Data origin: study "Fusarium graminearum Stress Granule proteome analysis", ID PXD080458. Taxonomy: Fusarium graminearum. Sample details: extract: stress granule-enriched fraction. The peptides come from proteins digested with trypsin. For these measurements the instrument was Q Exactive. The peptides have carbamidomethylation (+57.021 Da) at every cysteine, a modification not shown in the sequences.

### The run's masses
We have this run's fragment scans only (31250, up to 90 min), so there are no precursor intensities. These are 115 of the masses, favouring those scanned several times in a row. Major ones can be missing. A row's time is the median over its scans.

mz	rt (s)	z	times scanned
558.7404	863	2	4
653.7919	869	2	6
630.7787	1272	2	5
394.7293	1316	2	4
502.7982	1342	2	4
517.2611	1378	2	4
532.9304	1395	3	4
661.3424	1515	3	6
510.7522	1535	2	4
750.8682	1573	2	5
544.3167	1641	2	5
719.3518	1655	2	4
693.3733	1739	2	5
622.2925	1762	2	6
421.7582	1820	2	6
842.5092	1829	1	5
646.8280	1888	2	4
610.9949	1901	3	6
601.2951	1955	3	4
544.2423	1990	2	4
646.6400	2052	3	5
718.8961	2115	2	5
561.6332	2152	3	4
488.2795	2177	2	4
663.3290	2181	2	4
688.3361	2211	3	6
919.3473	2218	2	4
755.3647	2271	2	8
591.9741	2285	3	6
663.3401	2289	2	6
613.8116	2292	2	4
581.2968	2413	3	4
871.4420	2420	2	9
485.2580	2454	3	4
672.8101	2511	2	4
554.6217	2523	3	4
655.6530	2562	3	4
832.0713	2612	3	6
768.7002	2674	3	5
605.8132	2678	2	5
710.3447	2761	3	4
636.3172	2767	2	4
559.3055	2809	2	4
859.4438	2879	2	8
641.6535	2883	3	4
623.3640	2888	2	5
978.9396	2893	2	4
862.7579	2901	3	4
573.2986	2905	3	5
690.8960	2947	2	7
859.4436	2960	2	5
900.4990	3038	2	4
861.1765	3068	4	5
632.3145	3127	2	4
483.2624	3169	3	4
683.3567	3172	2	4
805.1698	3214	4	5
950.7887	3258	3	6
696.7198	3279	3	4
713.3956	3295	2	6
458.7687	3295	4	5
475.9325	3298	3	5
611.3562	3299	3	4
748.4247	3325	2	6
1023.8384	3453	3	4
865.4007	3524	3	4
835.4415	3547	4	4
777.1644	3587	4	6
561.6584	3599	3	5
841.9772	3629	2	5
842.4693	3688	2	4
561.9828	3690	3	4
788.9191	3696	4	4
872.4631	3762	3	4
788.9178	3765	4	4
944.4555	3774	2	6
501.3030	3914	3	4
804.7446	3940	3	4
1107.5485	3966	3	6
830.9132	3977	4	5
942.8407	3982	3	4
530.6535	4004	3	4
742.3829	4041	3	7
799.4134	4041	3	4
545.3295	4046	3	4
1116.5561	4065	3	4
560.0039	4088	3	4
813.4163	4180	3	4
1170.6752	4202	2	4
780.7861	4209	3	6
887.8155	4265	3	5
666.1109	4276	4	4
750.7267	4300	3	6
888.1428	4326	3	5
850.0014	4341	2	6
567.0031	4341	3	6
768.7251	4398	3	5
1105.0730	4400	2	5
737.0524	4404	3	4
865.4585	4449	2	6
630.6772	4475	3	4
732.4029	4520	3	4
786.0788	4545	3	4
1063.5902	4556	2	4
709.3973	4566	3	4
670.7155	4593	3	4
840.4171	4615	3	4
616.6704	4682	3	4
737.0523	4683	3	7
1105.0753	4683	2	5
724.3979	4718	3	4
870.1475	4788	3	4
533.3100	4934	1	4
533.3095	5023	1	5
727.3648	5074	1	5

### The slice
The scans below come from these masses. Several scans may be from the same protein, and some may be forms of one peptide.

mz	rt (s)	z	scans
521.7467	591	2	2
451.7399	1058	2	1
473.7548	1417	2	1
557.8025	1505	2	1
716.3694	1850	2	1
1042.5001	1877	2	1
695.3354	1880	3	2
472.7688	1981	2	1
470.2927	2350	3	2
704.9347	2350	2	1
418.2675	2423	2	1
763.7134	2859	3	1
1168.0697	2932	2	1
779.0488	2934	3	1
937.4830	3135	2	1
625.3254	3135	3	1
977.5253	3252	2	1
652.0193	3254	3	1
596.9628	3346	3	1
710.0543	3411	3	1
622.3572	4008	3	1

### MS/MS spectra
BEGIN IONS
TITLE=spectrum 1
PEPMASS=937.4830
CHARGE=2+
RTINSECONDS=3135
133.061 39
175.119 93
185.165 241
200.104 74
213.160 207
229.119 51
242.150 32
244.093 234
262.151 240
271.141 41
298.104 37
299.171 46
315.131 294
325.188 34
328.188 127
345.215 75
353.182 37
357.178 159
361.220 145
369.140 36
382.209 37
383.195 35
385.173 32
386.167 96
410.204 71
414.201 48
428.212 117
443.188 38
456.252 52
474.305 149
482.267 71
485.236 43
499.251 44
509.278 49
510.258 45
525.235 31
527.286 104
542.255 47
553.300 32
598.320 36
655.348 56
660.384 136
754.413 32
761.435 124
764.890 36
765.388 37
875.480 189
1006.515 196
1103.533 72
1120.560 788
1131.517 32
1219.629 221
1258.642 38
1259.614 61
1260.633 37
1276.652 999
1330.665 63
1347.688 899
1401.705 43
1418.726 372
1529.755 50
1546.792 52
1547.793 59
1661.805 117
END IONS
Explained peaks: 175.119: y1 | 262.151: y2 | 361.220: y3 | 474.305: y4 | 660.384: y5 | 761.435: y6 | 875.480: y7 | 1006.515: y8 | 1120.560: y9 | 1219.629: y10 | 1276.652: y11 | 1347.688: y12 | 1418.726: y13 | 1546.792: y14 | 1661.805: y15 | 213.160: b2 | 328.188: b3 | 456.252: b4 | 527.286: b5 | 598.320: b6 | 655.348: b7 | 754.413: b8 | 1103.533: y9-NH3 | 1258.642: y11-H2O | 1259.614: y11-NH3 | 1330.665: y12-NH3 | 1401.705: y13-NH3 | 1529.755: y14-NH3 | 764.890: y14-H2O^2+ | 765.388: y14-NH3^2+ | 509.278: b5-H2O | 510.258: b5-NH3 | 185.165: a2 | 200.104: internal QA | 229.119: internal LD | 244.093: internal DQ | 271.141: internal QAA | 299.171: internal AAGV | 315.131: internal DQA | 357.178: internal LDQ | 386.167: internal DQAA | 428.212: internal LDQA | 1547.793: y14 iso1
Top hit: VLDQAAGVNMNTWLVSR
Match confidence: very high, 99%
From: Large ribosomal subunit protein mL46 (FUG_LOCUS103973, A0A4E9DUR4, Gibberella zeae)

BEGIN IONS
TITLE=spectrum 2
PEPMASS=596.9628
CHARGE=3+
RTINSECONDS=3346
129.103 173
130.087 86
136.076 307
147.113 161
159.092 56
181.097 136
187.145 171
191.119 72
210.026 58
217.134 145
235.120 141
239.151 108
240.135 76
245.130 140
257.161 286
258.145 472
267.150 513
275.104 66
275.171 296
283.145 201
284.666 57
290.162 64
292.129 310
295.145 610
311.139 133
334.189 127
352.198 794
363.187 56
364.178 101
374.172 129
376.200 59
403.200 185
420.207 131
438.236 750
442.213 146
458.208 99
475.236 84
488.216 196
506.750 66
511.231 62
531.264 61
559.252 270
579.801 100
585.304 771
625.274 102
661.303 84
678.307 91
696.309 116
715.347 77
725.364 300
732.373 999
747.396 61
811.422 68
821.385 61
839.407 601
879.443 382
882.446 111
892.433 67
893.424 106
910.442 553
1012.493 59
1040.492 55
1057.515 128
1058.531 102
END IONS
Explained peaks: 147.113: y1 | 275.171: y2 | 438.236: y3 | 585.304: y4 | 732.373: y5 | 879.443: y6 | 352.198: b3 | 725.364: b6 | 363.187: b6^2+ | 839.407: b7 | 420.207: b7^2+ | 910.442: b8 | 1057.515: b9 | 129.103: y1-H2O | 130.087: y1-NH3 | 257.161: y2-H2O | 258.145: y2-NH3 | 715.347: y5-NH3 | 334.189: b3-H2O | 892.433: b8-H2O | 893.424: b8-NH3 | 1040.492: b9-NH3 | 187.145: a2 | 882.446: a8 | 217.134: internal PF-CO | 235.120: internal HP | 245.130: internal PF | 267.150: internal FF-CO | 283.145: internal FY-CO | 292.129: internal YQ | 295.145: internal FF | 311.139: internal FY | 374.172: internal PFE | 442.213: internal FFF | 458.208: internal FFY | 488.216: internal PFEN | 511.231: internal HPFE | 559.252: internal PFENA | 136.076: immonium Y
Top hit: TLHPFENAFFFYQK
Match confidence: very high, 99%
From: Large ribosomal subunit protein mL46 (FUG_LOCUS103973, A0A4E9DUR4, Gibberella zeae)

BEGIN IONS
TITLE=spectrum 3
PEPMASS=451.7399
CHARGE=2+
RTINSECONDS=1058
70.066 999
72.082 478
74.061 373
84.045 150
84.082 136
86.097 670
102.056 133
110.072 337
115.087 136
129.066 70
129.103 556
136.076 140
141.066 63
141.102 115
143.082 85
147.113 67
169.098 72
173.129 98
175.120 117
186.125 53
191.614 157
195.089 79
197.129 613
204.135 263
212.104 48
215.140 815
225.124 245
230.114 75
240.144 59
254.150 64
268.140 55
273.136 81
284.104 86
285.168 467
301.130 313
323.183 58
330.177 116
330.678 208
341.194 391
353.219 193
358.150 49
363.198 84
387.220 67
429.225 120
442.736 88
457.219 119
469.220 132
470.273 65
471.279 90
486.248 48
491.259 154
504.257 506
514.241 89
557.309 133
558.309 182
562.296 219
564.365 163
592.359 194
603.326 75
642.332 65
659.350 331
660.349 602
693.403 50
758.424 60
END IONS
Explained peaks: 147.113: y1 | 204.135: y2 | 341.194: y3 | 504.257: y4 | 603.326: y5 | 660.349: y6 | 330.678: y6^2+ | 387.220: y7^2+ | 129.103: y1-H2O | 186.125: y2-H2O | 323.183: y3-H2O | 486.248: y4-H2O | 225.124: b2-H2O | 102.056: a1 | 215.140: a2 | 442.736: precursor-H2O^2+ | 195.089: internal HG | 273.136: internal YH-CO | 301.130: internal YH | 358.150: internal YHG | 457.219: internal GVYH | 72.082: immonium V | 84.045: immonium E-H2O | 84.082: immonium K-NH3 | 86.097: immonium L/I | 110.072: immonium H | 136.076: immonium Y
Top hit: ELGVYHGK
Match confidence: very high, 99%
From: Large ribosomal subunit protein mL46 (FUG_LOCUS103973, A0A4E9DUR4, Gibberella zeae)

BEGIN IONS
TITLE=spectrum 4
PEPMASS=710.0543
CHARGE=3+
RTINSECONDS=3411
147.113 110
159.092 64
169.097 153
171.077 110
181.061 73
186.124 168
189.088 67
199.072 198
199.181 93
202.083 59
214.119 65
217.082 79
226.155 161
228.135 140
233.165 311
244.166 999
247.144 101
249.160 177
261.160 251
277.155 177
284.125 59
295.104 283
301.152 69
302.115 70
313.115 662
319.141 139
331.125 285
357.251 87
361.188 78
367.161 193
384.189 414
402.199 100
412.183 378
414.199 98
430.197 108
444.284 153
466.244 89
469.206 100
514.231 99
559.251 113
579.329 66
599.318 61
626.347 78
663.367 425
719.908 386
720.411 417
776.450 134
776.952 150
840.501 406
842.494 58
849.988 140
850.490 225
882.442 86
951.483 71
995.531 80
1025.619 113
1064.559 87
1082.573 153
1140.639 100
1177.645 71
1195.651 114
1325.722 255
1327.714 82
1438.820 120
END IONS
Explained peaks: nothing assigned
Top hit: unknown

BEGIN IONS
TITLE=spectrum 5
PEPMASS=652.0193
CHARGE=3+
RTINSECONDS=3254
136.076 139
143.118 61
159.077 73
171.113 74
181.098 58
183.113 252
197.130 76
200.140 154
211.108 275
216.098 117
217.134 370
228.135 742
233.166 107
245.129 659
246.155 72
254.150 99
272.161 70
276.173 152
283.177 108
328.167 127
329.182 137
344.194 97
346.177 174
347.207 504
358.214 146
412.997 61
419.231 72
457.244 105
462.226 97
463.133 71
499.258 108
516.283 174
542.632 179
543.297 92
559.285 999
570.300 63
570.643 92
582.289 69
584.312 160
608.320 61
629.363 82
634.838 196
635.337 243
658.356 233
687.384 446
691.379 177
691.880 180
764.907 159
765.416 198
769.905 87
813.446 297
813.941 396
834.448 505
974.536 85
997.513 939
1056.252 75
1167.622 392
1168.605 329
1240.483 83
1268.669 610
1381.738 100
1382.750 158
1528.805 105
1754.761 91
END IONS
Explained peaks: 246.155: y2 | 347.207: y3 | 462.226: y4 | 559.285: y5 | 687.384: y6 | 344.194: y6^2+ | 834.448: y7 | 997.513: y8 | 499.258: y8^2+ | 1167.622: y10 | 584.312: y10^2+ | 1268.669: y11 | 634.838: y11^2+ | 1381.738: y12 | 691.379: y12^2+ | 1528.805: y13 | 764.907: y13^2+ | 813.446: y14^2+ | 542.632: y14^3+ | 228.135: b2 | 329.182: b3 | 211.108: b2-NH3 | 200.140: a2 | 143.118: internal GI-CO | 159.077: internal TG | 171.113: internal GI | 216.098: internal NT | 217.134: internal PF-CO | 245.129: internal PF | 254.150: internal ITG-H2O | 272.161: internal ITG | 276.173: internal FK | 328.167: internal TPF-H2O | 346.177: internal TPF | 358.214: internal PFI | 419.231: internal FITG | 516.283: internal PFITG | 629.363: internal PFITGI | 136.076: immonium Y | 635.337: y11^2+ iso1 | 691.880: y12^2+ iso1 | 765.416: y13^2+ iso1 | 813.941: y14^2+ iso1 | 1382.750: y12 iso1
Top hit: LNTPFITGIYFKPDTAR
Match confidence: very high, 99%
From: Large ribosomal subunit protein mL46 (FUG_LOCUS103973, A0A4E9DUR4, Gibberella zeae)

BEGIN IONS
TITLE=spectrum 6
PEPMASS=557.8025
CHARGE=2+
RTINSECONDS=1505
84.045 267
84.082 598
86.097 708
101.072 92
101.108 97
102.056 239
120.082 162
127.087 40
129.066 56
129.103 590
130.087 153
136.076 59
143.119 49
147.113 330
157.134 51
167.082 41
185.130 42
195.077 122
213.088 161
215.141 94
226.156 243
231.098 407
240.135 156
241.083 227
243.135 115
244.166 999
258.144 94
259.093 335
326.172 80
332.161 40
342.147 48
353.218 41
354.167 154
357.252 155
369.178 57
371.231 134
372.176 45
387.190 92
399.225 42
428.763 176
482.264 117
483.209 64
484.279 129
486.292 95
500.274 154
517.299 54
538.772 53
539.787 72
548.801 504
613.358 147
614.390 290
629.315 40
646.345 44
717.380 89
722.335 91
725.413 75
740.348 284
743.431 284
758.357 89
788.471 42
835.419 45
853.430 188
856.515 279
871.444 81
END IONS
Explained peaks: 147.113: y1 | 244.166: y2 | 357.252: y3 | 486.292: y4 | 614.390: y5 | 743.431: y6 | 856.515: y7 | 428.763: y7^2+ | 259.093: b2 | 372.176: b3 | 629.315: b5 | 758.357: b6 | 871.444: b7 | 129.103: y1-H2O | 130.087: y1-NH3 | 226.156: y2-H2O | 484.279: y8-H2O^2+ | 241.083: b2-H2O | 354.167: b3-H2O | 483.209: b4-H2O | 740.348: b6-H2O | 853.430: b7-H2O | 102.056: a1 | 231.098: a2 | 548.801: precursor-H2O^2+ | 215.141: internal EL-CO | 240.135: internal EK-H2O | 243.135: internal EL | 258.144: internal EK | 353.218: internal LEK-H2O | 369.178: internal EKE-H2O | 371.231: internal LEK | 387.190: internal EKE | 500.274: internal ELEK | 84.045: immonium E-H2O | 84.082: immonium K-NH3 | 86.097: immonium L/I | 101.108: immonium K
Top hit: EELEKELPK
Match confidence: very high, 99%
From: Large ribosomal subunit protein mL46 (FUG_LOCUS103973, A0A4E9DUR4, Gibberella zeae)

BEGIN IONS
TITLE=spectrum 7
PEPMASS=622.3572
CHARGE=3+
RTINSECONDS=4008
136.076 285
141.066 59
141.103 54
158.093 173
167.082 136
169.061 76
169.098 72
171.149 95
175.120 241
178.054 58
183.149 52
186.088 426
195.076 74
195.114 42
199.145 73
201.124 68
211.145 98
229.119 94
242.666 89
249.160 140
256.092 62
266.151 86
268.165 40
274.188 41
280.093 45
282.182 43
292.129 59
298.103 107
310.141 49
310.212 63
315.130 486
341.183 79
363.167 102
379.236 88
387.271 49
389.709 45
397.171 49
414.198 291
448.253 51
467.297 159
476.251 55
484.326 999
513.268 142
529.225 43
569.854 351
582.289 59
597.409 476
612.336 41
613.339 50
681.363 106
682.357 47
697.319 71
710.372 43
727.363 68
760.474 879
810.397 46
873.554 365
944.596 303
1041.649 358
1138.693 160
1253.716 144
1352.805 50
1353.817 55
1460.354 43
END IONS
Explained peaks: nothing assigned
Top hit: no peptide assigned

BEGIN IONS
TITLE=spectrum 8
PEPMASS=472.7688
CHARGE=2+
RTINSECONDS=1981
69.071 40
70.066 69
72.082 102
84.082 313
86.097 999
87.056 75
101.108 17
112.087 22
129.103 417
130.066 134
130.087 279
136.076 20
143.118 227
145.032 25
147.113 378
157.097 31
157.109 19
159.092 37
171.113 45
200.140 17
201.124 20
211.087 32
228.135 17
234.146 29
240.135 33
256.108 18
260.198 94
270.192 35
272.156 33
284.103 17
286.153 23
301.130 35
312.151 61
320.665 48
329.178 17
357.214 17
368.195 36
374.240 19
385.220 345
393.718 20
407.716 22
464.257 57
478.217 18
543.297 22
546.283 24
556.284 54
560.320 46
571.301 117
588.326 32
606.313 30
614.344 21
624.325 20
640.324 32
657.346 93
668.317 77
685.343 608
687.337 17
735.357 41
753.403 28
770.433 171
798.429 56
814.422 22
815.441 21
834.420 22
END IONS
Explained peaks: 147.113: y1 | 260.198: y2 | 374.240: y3 | 560.320: y4 | 270.192: b2 | 385.220: b3 | 571.301: b4 | 286.153: b4^2+ | 685.343: b5 | 798.429: b6 | 129.103: y1-H2O | 130.087: y1-NH3 | 357.214: y3-NH3 | 543.297: y4-NH3 | 368.195: b3-NH3 | 668.317: b5-NH3 | 657.346: a5 | 770.433: a6 | 464.257: precursor-NH3^2+ | 200.140: internal NI-CO | 228.135: internal NI | 301.130: internal WN | 84.082: immonium K-NH3 | 86.097: immonium L/I | 87.056: immonium N | 101.108: immonium K | 112.087: immonium R-NH3 | 159.092: immonium W
Top hit: RLDWNIK
Match confidence: very high, 99%
From: Large ribosomal subunit protein mL46 (FUG_LOCUS103973, A0A4E9DUR4, Gibberella zeae)

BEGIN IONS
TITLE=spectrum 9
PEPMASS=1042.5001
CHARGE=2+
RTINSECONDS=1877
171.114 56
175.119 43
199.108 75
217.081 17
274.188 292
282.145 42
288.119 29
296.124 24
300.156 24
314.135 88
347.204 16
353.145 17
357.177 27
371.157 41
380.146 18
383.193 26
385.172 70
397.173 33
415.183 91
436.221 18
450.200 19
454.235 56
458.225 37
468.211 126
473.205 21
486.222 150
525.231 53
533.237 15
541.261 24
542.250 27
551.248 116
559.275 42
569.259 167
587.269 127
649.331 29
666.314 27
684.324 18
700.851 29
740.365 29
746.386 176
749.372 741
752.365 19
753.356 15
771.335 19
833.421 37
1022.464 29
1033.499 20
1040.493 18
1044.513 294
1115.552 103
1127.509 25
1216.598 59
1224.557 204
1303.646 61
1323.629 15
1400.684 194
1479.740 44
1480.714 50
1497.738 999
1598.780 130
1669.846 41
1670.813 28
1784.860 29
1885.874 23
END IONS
Explained peaks: 175.119: y1 | 274.188: y2 | 649.331: y5 | 746.386: y6 | 833.421: y7 | 1044.513: y9 | 1115.552: y10 | 1216.598: y11 | 1400.684: y13 | 700.851: y13^2+ | 1497.738: y14 | 749.372: y14^2+ | 1598.780: y15 | 1784.860: y17 | 199.108: b2 | 300.156: b3 | 415.183: b4 | 486.222: b5 | 587.269: b6 | 684.324: b7 | 1040.493: b11 | 1479.740: y14-H2O | 1480.714: y14-NH3 | 740.365: y14-H2O^2+ | 282.145: b3-H2O | 397.173: b4-H2O | 468.211: b5-H2O | 569.259: b6-H2O | 666.314: b7-H2O | 171.114: a2 | 458.225: a5 | 559.275: a6 | 1033.499: precursor-H2O^2+ | 217.081: internal TD | 288.119: internal TDA | 296.124: internal PTD-H2O | 314.135: internal PTD | 357.177: internal PSTA | 383.193: internal TPPS | 385.172: internal PTDA | 473.205: internal PPYD
Top hit: TPTDATPPSTAPNSPPYDVR
Match confidence: very high, 99%
From: Large ribosomal subunit protein mL46 (FUG_LOCUS103973, A0A4E9DUR4, Gibberella zeae)

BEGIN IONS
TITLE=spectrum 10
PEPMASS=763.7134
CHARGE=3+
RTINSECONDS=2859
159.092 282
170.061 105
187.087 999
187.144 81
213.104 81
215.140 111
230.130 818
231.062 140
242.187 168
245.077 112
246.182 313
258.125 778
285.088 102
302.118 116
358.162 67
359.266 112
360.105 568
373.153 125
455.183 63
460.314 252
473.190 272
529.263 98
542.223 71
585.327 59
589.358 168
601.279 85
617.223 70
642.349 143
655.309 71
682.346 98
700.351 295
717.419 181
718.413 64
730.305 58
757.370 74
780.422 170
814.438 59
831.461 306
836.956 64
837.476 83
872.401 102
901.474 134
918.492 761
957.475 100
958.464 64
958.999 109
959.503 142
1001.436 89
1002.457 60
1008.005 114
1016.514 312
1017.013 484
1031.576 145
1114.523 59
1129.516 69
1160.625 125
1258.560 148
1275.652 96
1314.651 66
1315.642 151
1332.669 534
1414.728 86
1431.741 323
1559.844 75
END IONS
Explained peaks: 246.182: y2 | 359.266: y3 | 460.314: y4 | 589.358: y5 | 717.419: y6 | 831.461: y7 | 918.492: y8 | 1031.576: y9 | 1160.625: y10 | 1275.652: y11 | 1332.669: y12 | 1431.741: y13 | 1559.844: y14 | 780.422: y14^2+ | 836.956: y15^2+ | 901.474: y16^2+ | 958.999: y17^2+ | 1016.514: y18^2+ | 258.125: b2 | 373.153: b3 | 617.223: b5 | 730.305: b6 | 957.475: b8 | 1129.516: b10 | 1258.560: b11 | 814.438: y7-NH3 | 1314.651: y12-H2O | 1315.642: y12-NH3 | 1414.728: y13-NH3 | 1008.005: y18-NH3^2+ | 230.130: a2 | 187.144: internal TI-CO | 215.140: internal TI | 231.062: internal DD | 242.187: internal LK | 245.077: internal DE | 302.118: internal WD | 358.162: internal DEL | 360.105: internal DDE | 473.190: internal DDEL | 159.092: immonium W | 959.503: y17^2+ iso1 | 1017.013: y18^2+ iso1
Top hit: AWDDELKVGDELSNQETIVK
Match confidence: very high, 99%
From: Large ribosomal subunit protein mL46 (FUG_LOCUS103973, A0A4E9DUR4, Gibberella zeae)

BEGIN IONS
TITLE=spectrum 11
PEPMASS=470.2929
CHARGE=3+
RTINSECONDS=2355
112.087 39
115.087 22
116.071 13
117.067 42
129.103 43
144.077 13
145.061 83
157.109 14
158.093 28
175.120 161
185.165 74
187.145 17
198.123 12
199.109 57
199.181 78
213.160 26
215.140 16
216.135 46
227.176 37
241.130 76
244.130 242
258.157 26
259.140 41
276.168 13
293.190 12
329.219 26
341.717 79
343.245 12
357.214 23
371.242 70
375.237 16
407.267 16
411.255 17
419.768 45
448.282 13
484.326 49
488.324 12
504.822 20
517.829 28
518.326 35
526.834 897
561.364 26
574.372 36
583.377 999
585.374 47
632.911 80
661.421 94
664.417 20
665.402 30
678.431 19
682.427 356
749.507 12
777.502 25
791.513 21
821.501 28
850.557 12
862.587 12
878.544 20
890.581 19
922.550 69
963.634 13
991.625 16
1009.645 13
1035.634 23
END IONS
Explained peaks: 175.120: y1 | 276.168: y2 | 375.237: y3 | 488.324: y4 | 585.374: y5 | 293.190: y5^2+ | 682.427: y6 | 341.717: y6^2+ | 419.768: y7^2+ | 526.834: y9^2+ | 583.377: y10^2+ | 632.911: y11^2+ | 661.421: y12^2+ | 145.061: b2 | 244.130: b3 | 357.214: b4 | 157.109: y1-H2O | 158.093: y1-NH3 | 258.157: y2-H2O | 259.140: y2-NH3 | 664.417: y6-H2O | 665.402: y6-NH3 | 821.501: y7-NH3 | 411.255: y7-NH3^2+ | 922.550: y8-NH3 | 1035.634: y9-NH3 | 518.326: y9-NH3^2+ | 574.372: y10-H2O^2+ | 117.067: a2 | 216.135: a3 | 329.219: a4 | 185.165: internal VI-CO | 187.145: internal LT-CO | 199.181: internal IL-CO | 213.160: internal VI | 215.140: internal LT | 227.176: internal IL | 371.242: internal LTR | 407.267: internal PPLV | 484.326: internal ILTR | 112.087: immonium R-NH3
Top hit: SGVILTRPPLVTR
Match confidence: very high, 99%
From: Large ribosomal subunit protein mL46 (FUG_LOCUS103973, A0A4E9DUR4, Gibberella zeae)

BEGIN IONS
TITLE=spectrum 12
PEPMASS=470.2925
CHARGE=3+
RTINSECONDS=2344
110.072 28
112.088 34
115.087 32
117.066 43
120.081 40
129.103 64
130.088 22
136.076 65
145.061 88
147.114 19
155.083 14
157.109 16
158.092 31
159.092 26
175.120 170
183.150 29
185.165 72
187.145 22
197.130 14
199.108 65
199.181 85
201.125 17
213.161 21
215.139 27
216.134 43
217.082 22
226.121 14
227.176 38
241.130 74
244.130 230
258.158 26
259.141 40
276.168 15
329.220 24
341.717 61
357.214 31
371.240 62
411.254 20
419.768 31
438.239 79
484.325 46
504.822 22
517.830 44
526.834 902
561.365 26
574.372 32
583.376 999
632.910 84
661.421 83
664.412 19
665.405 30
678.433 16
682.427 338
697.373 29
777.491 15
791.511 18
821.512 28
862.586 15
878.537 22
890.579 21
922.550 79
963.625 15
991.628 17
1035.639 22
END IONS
Same precursor as scan 11 and at about the same time. Shared peaks include scan 11's y2, y6, y6^2+, y7^2+, y9^2+, y10^2+, y11^2+ and y12^2+.
Explained peaks: 175.120: y1 | 276.168: y2 | 682.427: y6 | 341.717: y6^2+ | 419.768: y7^2+ | 526.834: y9^2+ | 583.376: y10^2+ | 632.910: y11^2+ | 661.421: y12^2+ | 145.061: b2 | 244.130: b3 | 357.214: b4 | 157.109: y1-H2O | 158.092: y1-NH3 | 258.158: y2-H2O | 259.141: y2-NH3 | 664.412: y6-H2O | 665.405: y6-NH3 | 411.254: y7-NH3^2+ | 922.550: y8-NH3 | 1035.639: y9-NH3 | 574.372: y10-H2O^2+ | 226.121: b3-H2O | 117.066: a2 | 216.134: a3 | 329.220: a4 | 185.165: internal VI-CO | 187.145: internal LT-CO | 197.130: internal LT-H2O | 199.181: internal IL-CO | 201.125: internal VT | 213.161: internal VI | 215.139: internal LT | 227.176: internal IL | 371.240: internal LTR | 484.325: internal ILTR | 112.088: immonium R-NH3
Top hit: SGVILTRPPLVTR
Match confidence: very high, 99%
From: Large ribosomal subunit protein mL46 (FUG_LOCUS103973, A0A4E9DUR4, Gibberella zeae)

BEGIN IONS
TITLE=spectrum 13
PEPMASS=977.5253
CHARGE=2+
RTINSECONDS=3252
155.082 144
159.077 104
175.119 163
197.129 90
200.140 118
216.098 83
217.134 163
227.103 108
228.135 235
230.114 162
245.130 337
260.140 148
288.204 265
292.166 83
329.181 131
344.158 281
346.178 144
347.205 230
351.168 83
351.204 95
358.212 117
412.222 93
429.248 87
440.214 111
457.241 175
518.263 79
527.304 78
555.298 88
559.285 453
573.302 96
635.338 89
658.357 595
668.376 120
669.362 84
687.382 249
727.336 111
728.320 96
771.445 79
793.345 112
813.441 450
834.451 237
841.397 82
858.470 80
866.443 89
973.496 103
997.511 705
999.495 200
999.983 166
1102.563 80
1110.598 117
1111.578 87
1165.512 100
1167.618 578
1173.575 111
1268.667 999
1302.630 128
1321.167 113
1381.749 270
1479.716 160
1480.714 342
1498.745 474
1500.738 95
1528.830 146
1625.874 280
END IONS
The same neutral mass as scan 5, in a different charge state and at about the same time. Recurring here: scan 5's y6, y7, y8, y10, y11, y12, y13 and y14^2+.
Explained peaks: 175.119: y1 | 347.205: y3 | 559.285: y5 | 687.382: y6 | 834.451: y7 | 997.511: y8 | 1110.598: y9 | 1167.618: y10 | 1268.667: y11 | 1381.749: y12 | 1528.830: y13 | 1625.874: y14 | 813.441: y14^2+ | 228.135: b2 | 329.181: b3 | 573.302: b5 | 555.298: b5-H2O | 668.376: b6-H2O | 669.362: b6-NH3 | 200.140: a2 | 216.098: internal NT | 217.134: internal PF-CO | 245.130: internal PF | 346.178: internal TPF | 358.212: internal PFI
Top hit: LNTPFITGIYFKPDTAR
Match confidence: very high, 99%
From: Large ribosomal subunit protein mL46 (FUG_LOCUS103973, A0A4E9DUR4, Gibberella zeae)
Further peaks fit a co-eluting peptide: SAANLPVEAEDSLPWVEK (2+, m/z 977.99): 159.077: b2 | 230.114: b3 | 344.158: b4 | 457.241: b5 | 658.357: y5 | 771.445: y6 | 858.470: y7 | 973.496: y8 | 1173.575: y10 | 1302.630: y11 | 1498.745: y13

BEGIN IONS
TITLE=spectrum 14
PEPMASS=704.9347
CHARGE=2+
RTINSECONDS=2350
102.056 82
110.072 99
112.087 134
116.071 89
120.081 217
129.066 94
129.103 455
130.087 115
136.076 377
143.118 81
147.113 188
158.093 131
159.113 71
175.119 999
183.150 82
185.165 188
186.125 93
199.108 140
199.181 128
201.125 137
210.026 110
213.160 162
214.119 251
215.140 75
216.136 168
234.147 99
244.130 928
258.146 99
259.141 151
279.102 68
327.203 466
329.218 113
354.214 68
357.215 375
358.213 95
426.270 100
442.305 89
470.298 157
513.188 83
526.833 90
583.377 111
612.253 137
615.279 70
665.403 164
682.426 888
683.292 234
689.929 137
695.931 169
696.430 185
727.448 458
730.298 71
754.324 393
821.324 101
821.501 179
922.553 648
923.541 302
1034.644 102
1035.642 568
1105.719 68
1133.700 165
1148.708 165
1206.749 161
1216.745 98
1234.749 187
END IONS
The same neutral mass as scan 12, in a different charge state and at about the same time. Recurring here: scan 12's b3, b4, y1, y6, y9^2+ and y10^2+.
Explained peaks: 175.119: y1 | 682.426: y6 | 526.833: y9^2+ | 583.377: y10^2+ | 244.130: b3 | 357.215: b4 | 470.298: b5 | 727.448: b7 | 1034.644: b10 | 1133.700: b11 | 1234.749: b12 | 158.093: y1-NH3 | 259.141: y2-NH3 | 358.213: y3-NH3 | 665.403: y6-NH3 | 821.501: y7-NH3 | 922.553: y8-NH3 | 1035.642: y9-NH3 | 1148.708: y10-NH3 | 1216.745: b12-H2O | 216.136: a3 | 329.218: a4 | 442.305: a5 | 1105.719: a11 | 695.931: precursor-H2O^2+ | 696.430: precursor-NH3^2+ | 185.165: internal VI-CO | 201.125: internal VT | 213.160: internal VI | 215.140: internal LT | 112.087: immonium R-NH3
Top hit: SGVILTRPPLVTR
Match confidence: very high, 99%
From: Large ribosomal subunit protein mL46 (FUG_LOCUS103973, A0A4E9DUR4, Gibberella zeae)

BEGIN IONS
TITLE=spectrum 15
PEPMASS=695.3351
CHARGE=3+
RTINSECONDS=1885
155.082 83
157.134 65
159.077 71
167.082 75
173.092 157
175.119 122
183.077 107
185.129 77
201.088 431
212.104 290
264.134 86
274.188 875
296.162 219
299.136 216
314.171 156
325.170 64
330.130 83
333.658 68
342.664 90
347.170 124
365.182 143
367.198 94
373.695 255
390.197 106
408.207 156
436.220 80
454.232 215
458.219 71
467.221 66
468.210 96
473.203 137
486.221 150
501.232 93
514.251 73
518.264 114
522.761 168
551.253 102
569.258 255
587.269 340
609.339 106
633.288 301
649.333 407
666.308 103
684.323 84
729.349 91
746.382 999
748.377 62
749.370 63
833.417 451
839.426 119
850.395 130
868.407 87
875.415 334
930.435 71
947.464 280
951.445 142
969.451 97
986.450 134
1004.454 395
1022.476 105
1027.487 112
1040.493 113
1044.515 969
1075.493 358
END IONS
Same neutral mass as scan 9, in a different charge state and at about the same time. Recurring here: scan 9's b11, y1, y2, y5, y6, y7, y9 and y14^2+.
Explained peaks: 175.119: y1 | 274.188: y2 | 649.333: y5 | 325.170: y5^2+ | 746.382: y6 | 373.695: y6^2+ | 833.417: y7 | 947.464: y8 | 1044.515: y9 | 522.761: y9^2+ | 749.370: y14^2+ | 486.221: b5 | 587.269: b6 | 684.323: b7 | 868.407: b9 | 969.451: b10 | 1040.493: b11 | 365.182: y6-NH3^2+ | 408.207: y7-H2O^2+ | 930.435: y8-NH3 | 1027.487: y9-NH3 | 514.251: y9-NH3^2+ | 468.210: b5-H2O | 569.258: b6-H2O | 666.308: b7-H2O | 850.395: b9-H2O | 951.445: b10-H2O | 1022.476: b11-H2O | 155.082: internal AT-H2O | 173.092: internal AT | 212.104: internal PN | 296.162: internal TPP | 299.136: internal PNS | 367.198: internal ATPP | 454.232: internal PPSTA | 473.203: internal PPYD
Top hit: TPTDATPPSTAPNSPPYDVR
Match confidence: very high, 98%
From: Large ribosomal subunit protein mL46 (FUG_LOCUS103973, A0A4E9DUR4, Gibberella zeae)

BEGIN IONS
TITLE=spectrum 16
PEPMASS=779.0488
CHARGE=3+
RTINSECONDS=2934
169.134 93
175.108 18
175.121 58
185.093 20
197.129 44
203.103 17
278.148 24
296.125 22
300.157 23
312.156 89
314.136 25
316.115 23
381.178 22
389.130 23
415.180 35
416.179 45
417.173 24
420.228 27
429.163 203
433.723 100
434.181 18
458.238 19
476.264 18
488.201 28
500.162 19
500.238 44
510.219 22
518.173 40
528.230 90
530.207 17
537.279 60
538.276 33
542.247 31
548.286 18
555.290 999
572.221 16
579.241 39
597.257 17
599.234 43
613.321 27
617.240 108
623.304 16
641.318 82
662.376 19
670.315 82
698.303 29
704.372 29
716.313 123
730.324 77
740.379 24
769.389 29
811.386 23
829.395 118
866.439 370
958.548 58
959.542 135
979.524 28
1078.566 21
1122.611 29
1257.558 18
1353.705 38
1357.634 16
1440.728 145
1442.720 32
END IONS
Explained peaks: 175.121: y1 | 458.238: y4 | 555.290: y5 | 278.148: y5^2+ | 670.315: y6 | 769.389: y7 | 866.439: y8 | 433.723: y8^2+ | 979.524: y9 | 488.201: b5 | 617.240: b6 | 716.313: b7 | 829.395: b8 | 1257.558: b12 | 537.279: y5-H2O | 599.234: b6-H2O | 698.303: b7-H2O | 811.386: b8-H2O | 169.134: internal PV-CO | 185.093: internal PS | 197.129: internal PV | 296.125: internal PSE-H2O | 300.157: internal AEV | 312.156: internal PVD | 314.136: internal PSE | 316.115: internal DAE | 381.178: internal DPPA | 389.130: internal SDDA | 429.163: internal PSED | 528.230: internal PSEDV | 641.318: internal PSEDVI
Top hit: VSDDAEVIPSEDVIPVDPPADR
Match confidence: very high, 99%
From: Large ribosomal subunit protein mL46 (FUG_LOCUS103973, A0A4E9DUR4, Gibberella zeae)

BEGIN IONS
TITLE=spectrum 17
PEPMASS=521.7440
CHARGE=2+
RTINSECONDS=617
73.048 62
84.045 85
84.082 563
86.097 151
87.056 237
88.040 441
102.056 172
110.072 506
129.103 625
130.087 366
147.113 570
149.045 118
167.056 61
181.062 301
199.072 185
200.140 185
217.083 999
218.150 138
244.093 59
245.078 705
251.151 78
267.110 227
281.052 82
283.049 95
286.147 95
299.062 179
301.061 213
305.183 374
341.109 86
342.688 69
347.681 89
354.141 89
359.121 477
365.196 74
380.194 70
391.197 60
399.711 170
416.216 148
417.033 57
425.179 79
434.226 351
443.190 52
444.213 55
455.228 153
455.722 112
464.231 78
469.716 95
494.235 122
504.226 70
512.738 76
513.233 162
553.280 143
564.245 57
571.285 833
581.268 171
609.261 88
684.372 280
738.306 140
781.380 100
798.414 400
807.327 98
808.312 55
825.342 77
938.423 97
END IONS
Explained peaks: 147.113: y1 | 218.150: y2 | 305.183: y3 | 434.226: y4 | 571.285: y5 | 286.147: y5^2+ | 684.372: y6 | 342.688: y6^2+ | 798.414: y7 | 399.711: y7^2+ | 464.231: y8^2+ | 245.078: b2 | 359.121: b3 | 609.261: b5 | 738.306: b6 | 825.342: b7 | 129.103: y1-H2O | 130.087: y1-NH3 | 200.140: y2-H2O | 416.216: y4-H2O | 553.280: y5-H2O | 781.380: y7-NH3 | 391.197: y7-NH3^2+ | 455.228: y8-H2O^2+ | 455.722: y8-NH3^2+ | 341.109: b3-H2O | 807.327: b7-H2O | 808.312: b7-NH3 | 88.040: a1 | 217.083: a2 | 581.268: a5 | 512.738: precursor-H2O^2+ | 513.233: precursor-NH3^2+ | 244.093: internal EN | 251.151: internal LH | 267.110: internal HE | 354.141: internal HES | 365.196: internal NLH | 380.194: internal LHE | 425.179: internal HESA | 494.235: internal ENLH | 84.045: immonium E-H2O | 84.082: immonium K-NH3 | 86.097: immonium L/I | 87.056: immonium N | 102.056: immonium E | 110.072: immonium H
Top hit: DENLHESAK
Match confidence: very high, 99%
From: Large ribosomal subunit protein mL46 (FUG_LOCUS103973, A0A4E9DUR4, Gibberella zeae)

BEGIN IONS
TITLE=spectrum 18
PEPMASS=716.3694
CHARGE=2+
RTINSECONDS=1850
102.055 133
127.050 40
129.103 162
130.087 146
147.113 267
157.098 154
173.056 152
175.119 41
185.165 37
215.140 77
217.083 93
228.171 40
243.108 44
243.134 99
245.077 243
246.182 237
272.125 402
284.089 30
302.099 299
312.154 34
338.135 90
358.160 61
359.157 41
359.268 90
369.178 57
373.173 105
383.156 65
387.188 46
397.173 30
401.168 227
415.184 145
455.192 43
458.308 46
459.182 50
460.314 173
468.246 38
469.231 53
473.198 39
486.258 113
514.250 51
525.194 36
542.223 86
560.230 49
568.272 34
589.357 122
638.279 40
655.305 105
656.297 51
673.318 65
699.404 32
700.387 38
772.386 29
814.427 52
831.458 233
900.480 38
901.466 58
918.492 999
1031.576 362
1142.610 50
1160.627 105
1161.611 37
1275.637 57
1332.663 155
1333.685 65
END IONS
Compared with scan 10, the neutral mass is about 857.39 Da lighter. Recurring here: that scan's y4, y5, y7, y8, y9, y10, y11 and y12. Moved by the same mass: that scan's b10 to 272.125 (b3 here), b11 to 401.168 (b4 here).
Explained peaks: 147.113: y1 | 246.182: y2 | 359.268: y3 | 460.314: y4 | 589.357: y5 | 831.458: y7 | 918.492: y8 | 1031.576: y9 | 1160.627: y10 | 1275.637: y11 | 1332.663: y12 | 157.098: b2 | 272.125: b3 | 401.168: b4 | 514.250: b5 | 130.087: y1-NH3 | 228.171: y2-H2O | 699.404: y6-H2O | 700.387: y6-NH3 | 814.427: y7-NH3 | 900.480: y8-H2O | 901.466: y8-NH3 | 1142.610: y10-H2O | 383.156: b4-H2O | 129.103: a2 | 373.173: a4 | 486.258: a5 | 173.056: internal GD | 215.140: internal TI | 217.083: internal DE-CO | 243.108: internal NQ | 243.134: internal EL | 245.077: internal DE | 284.089: internal GDE-H2O | 302.099: internal GDE | 358.160: internal DEL | 359.157: internal QET | 415.184: internal GDEL | 459.182: internal SNQE | 473.198: internal NQET | 102.055: immonium E
Top hit: VGDELSNQETIVK
Match confidence: very high, 99%
From: Large ribosomal subunit protein mL46 (FUG_LOCUS103973, A0A4E9DUR4, Gibberella zeae)

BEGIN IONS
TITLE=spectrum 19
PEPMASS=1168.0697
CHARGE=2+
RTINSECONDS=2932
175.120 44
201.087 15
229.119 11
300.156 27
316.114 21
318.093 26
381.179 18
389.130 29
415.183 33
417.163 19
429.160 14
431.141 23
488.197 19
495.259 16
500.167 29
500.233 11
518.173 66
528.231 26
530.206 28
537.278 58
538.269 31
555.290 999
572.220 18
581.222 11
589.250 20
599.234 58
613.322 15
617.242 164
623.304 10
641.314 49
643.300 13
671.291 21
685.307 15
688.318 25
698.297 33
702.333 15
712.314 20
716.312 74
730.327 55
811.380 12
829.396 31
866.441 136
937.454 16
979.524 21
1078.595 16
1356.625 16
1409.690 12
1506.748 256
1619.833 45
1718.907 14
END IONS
The same neutral mass as scan 16, in a different charge state and at about the same time. Recurring here: scan 16's b5, b6, b7, b8, y1, y5, y8 and y9.
Explained peaks: 175.120: y1 | 555.290: y5 | 866.441: y8 | 979.524: y9 | 1078.595: y10 | 1409.690: y13 | 1506.748: y14 | 1619.833: y15 | 1718.907: y16 | 417.163: b4 | 488.197: b5 | 617.242: b6 | 716.312: b7 | 829.396: b8 | 1356.625: b13 | 537.278: y5-H2O | 538.269: y5-NH3 | 599.234: b6-H2O | 698.297: b7-H2O | 811.380: b8-H2O | 589.250: a6 | 688.318: a7 | 201.087: internal AE | 229.119: internal EV | 300.156: internal AEV | 316.114: internal DAE | 318.093: internal SDD | 381.179: internal DPPA | 389.130: internal SDDA | 415.183: internal DAEV | 429.160: internal PSED | 431.141: internal DDAE | 528.231: internal PSEDV | 641.314: internal PSEDVI
Top hit: VSDDAEVIPSEDVIPVDPPADR
Match confidence: very high, 99%
From: Large ribosomal subunit protein mL46 (FUG_LOCUS103973, A0A4E9DUR4, Gibberella zeae)

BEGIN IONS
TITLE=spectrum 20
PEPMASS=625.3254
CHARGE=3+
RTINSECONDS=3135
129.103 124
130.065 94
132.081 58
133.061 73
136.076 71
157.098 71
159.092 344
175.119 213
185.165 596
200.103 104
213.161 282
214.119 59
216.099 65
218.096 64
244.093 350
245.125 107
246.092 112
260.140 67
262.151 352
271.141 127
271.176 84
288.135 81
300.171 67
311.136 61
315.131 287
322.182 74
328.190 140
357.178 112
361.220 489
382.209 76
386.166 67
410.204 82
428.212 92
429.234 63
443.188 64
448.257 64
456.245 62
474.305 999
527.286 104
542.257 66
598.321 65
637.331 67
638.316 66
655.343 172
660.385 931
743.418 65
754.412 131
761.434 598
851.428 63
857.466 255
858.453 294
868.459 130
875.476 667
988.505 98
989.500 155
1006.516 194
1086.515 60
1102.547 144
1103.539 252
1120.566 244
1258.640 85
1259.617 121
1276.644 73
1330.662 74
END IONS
The same neutral mass as scan 1, at another charge and at about the same time. Shared peaks include scan 1's y3, y4, y5, y6, y7, y8, y9 and y11.
Explained peaks: 175.119: y1 | 262.151: y2 | 361.220: y3 | 474.305: y4 | 660.385: y5 | 761.434: y6 | 875.476: y7 | 1006.516: y8 | 1120.566: y9 | 1276.644: y11 | 213.161: b2 | 328.190: b3 | 456.245: b4 | 527.286: b5 | 598.321: b6 | 655.343: b7 | 754.412: b8 | 868.459: b9 | 245.125: y2-NH3 | 322.182: y5-NH3^2+ | 743.418: y6-H2O | 857.466: y7-H2O | 858.453: y7-NH3 | 429.234: y7-H2O^2+ | 988.505: y8-H2O | 989.500: y8-NH3 | 1102.547: y9-H2O | 1103.539: y9-NH3 | 1258.640: y11-H2O | 1259.617: y11-NH3 | 1330.662: y12-NH3 | 637.331: b7-H2O | 638.316: b7-NH3 | 851.428: b9-NH3 | 185.165: a2 | 129.103: internal GV-CO | 157.098: internal GV | 200.103: internal QA | 214.119: internal VN | 216.099: internal NT | 218.096: internal NM-CO | 244.093: internal DQ | 246.092: internal NM | 260.140: internal TW-CO | 271.141: internal QAA | 288.135: internal TW | 300.171: internal WL | 315.131: internal DQA | 357.178: internal LDQ | 386.166: internal DQAA | 428.212: internal LDQA | 159.092: immonium W
Top hit: VLDQAAGVNMNTWLVSR
Match confidence: very high, 99%
From: Large ribosomal subunit protein mL46 (FUG_LOCUS103973, A0A4E9DUR4, Gibberella zeae)

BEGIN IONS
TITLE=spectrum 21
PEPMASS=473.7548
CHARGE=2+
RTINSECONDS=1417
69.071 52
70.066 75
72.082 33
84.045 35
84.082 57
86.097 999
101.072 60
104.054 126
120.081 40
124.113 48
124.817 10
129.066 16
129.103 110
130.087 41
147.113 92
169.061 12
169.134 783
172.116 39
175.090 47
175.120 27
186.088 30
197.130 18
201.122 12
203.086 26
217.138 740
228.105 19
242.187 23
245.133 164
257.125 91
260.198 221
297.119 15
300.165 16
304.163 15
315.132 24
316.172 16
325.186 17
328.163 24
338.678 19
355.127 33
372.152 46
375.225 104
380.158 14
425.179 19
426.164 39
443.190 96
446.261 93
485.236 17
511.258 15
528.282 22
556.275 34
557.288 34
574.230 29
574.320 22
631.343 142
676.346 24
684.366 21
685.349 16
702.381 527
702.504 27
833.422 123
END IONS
Explained peaks: 147.113: y1 | 260.198: y2 | 375.225: y3 | 446.261: y4 | 574.320: y5 | 631.343: y6 | 702.381: y7 | 833.422: y8 | 245.133: b2 | 316.172: b3 | 129.103: y1-H2O | 130.087: y1-NH3 | 242.187: y2-H2O | 684.366: y7-H2O | 685.349: y7-NH3 | 217.138: a2 | 129.066: internal AG | 175.090: internal MA-CO | 186.088: internal GQ | 203.086: internal MA | 257.125: internal AGQ | 315.132: internal QAD | 328.163: internal AGQA | 372.152: internal GQAD | 84.045: immonium Q-NH3 | 84.082: immonium K-NH3 | 86.097: immonium L/I | 101.072: immonium Q | 104.054: immonium M
Top hit: IMAGQADLK
Match confidence: very high, 99%
From: Large ribosomal subunit protein mL46 (FUG_LOCUS103973, A0A4E9DUR4, Gibberella zeae)

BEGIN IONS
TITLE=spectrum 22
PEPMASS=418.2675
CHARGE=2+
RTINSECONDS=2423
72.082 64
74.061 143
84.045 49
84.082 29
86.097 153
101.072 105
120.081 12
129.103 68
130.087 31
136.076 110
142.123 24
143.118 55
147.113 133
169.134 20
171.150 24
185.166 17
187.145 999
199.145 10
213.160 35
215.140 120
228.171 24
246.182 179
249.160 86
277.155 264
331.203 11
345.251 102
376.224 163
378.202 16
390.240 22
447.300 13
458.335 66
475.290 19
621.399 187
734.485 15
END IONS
Explained peaks: 147.113: y1 | 246.182: y2 | 345.251: y3 | 458.335: y4 | 621.399: y5 | 734.485: y6 | 215.140: b2 | 378.202: b3 | 129.103: y1-H2O | 130.087: y1-NH3 | 228.171: y2-H2O | 74.061: a1 | 187.145: a2 | 171.150: internal VV-CO | 185.166: internal LV-CO | 199.145: internal VV | 213.160: internal LV | 249.160: internal LY-CO | 277.155: internal LY | 376.224: internal YLV | 390.240: internal LYL | 475.290: internal YLVV | 72.082: immonium V | 84.082: immonium K-NH3 | 86.097: immonium L/I | 136.076: immonium Y
Top hit: TLYLVVK
Match confidence: very high, 99%
From: Large ribosomal subunit protein mL46 (FUG_LOCUS103973, A0A4E9DUR4, Gibberella zeae)

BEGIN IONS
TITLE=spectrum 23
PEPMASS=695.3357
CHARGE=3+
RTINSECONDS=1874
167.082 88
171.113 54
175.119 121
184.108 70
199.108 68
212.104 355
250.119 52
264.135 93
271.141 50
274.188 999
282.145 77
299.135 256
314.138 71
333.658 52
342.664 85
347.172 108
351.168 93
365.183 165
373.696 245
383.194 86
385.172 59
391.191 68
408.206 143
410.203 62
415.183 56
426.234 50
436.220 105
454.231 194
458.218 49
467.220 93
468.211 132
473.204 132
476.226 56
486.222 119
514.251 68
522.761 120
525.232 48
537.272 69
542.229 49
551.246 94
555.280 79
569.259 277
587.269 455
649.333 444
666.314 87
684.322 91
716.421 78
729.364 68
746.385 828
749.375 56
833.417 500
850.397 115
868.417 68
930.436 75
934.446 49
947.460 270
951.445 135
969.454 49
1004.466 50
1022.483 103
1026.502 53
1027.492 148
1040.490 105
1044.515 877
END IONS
The same neutral mass as scan 9, in a different charge state and at about the same time. Shared peaks include that scan's b11, y1, y2, y5, y6, y7, y9 and y14^2+.
Explained peaks: 175.119: y1 | 274.188: y2 | 649.333: y5 | 746.385: y6 | 373.696: y6^2+ | 833.417: y7 | 947.460: y8 | 1044.515: y9 | 522.761: y9^2+ | 749.375: y14^2+ | 199.108: b2 | 415.183: b4 | 486.222: b5 | 587.269: b6 | 684.322: b7 | 969.454: b10 | 1040.490: b11 | 729.364: y6-NH3 | 365.183: y6-NH3^2+ | 408.206: y7-H2O^2+ | 930.436: y8-NH3 | 1026.502: y9-H2O | 1027.492: y9-NH3 | 514.251: y9-NH3^2+ | 934.446: y18-H2O^2+ | 282.145: b3-H2O | 468.211: b5-H2O | 569.259: b6-H2O | 666.314: b7-H2O | 850.397: b9-H2O | 951.445: b10-H2O | 1022.483: b11-H2O | 171.113: a2 | 184.108: internal PN-CO | 212.104: internal PN | 299.135: internal PNS | 383.194: internal TPPS | 385.172: internal PTDA | 454.231: internal PPSTA | 473.204: internal PPYD
Top hit: TPTDATPPSTAPNSPPYDVR
Match confidence: high, 95%
From: Large ribosomal subunit protein mL46 (FUG_LOCUS103973, A0A4E9DUR4, Gibberella zeae)

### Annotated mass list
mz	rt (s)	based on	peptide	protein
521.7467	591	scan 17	DENLHESAK	Large ribosomal subunit protein mL46 (A0A4E9DUR4)
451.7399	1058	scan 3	ELGVYHGK	Large ribosomal subunit protein mL46 (A0A4E9DUR4)
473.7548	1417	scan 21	IMAGQADLK	Large ribosomal subunit protein mL46 (A0A4E9DUR4)
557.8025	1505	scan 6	EELEKELPK	Large ribosomal subunit protein mL46 (A0A4E9DUR4)
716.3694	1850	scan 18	VGDELSNQETIVK	Large ribosomal subunit protein mL46 (A0A4E9DUR4)
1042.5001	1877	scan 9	TPTDATPPSTAPNSPPYDVR	Large ribosomal subunit protein mL46 (A0A4E9DUR4)
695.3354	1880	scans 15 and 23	TPTDATPPSTAPNSPPYDVR	Large ribosomal subunit protein mL46 (A0A4E9DUR4)
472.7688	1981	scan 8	RLDWNIK	Large ribosomal subunit protein mL46 (A0A4E9DUR4)
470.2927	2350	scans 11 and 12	SGVILTRPPLVTR	Large ribosomal subunit protein mL46 (A0A4E9DUR4)
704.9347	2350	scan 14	SGVILTRPPLVTR	Large ribosomal subunit protein mL46 (A0A4E9DUR4)
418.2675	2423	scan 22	TLYLVVK	Large ribosomal subunit protein mL46 (A0A4E9DUR4)
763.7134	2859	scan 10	AWDDELKVGDELSNQETIVK	Large ribosomal subunit protein mL46 (A0A4E9DUR4)
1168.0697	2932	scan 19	VSDDAEVIPSEDVIPVDPPADR	Large ribosomal subunit protein mL46 (A0A4E9DUR4)
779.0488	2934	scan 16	VSDDAEVIPSEDVIPVDPPADR	Large ribosomal subunit protein mL46 (A0A4E9DUR4)
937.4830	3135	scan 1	VLDQAAGVNMNTWLVSR	Large ribosomal subunit protein mL46 (A0A4E9DUR4)
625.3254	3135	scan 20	VLDQAAGVNMNTWLVSR	Large ribosomal subunit protein mL46 (A0A4E9DUR4)
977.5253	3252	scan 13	LNTPFITGIYFKPDTAR	Large ribosomal subunit protein mL46 (A0A4E9DUR4)
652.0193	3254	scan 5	LNTPFITGIYFKPDTAR	Large ribosomal subunit protein mL46 (A0A4E9DUR4)
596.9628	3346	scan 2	TLHPFENAFFFYQK	Large ribosomal subunit protein mL46 (A0A4E9DUR4)
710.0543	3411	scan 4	unlabelled	-
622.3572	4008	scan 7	unlabelled	-

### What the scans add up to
- Scans 1, 2, 3, 5, 6, 8, 9, 10, 11, 12, 13, 14, 15, 16, 17, 18, 19, 20, 21, 22 and 23: 14 peptides of Large ribosomal subunit protein mL46 (FUG_LOCUS103973, A0A4E9DUR4, Gibberella zeae). These scans cover residues 85-131, 137-160, 171-178, 182-201, 211-232, 252-258, 273-281, 283-299, 331-339 and 354-362 of its 375 residues.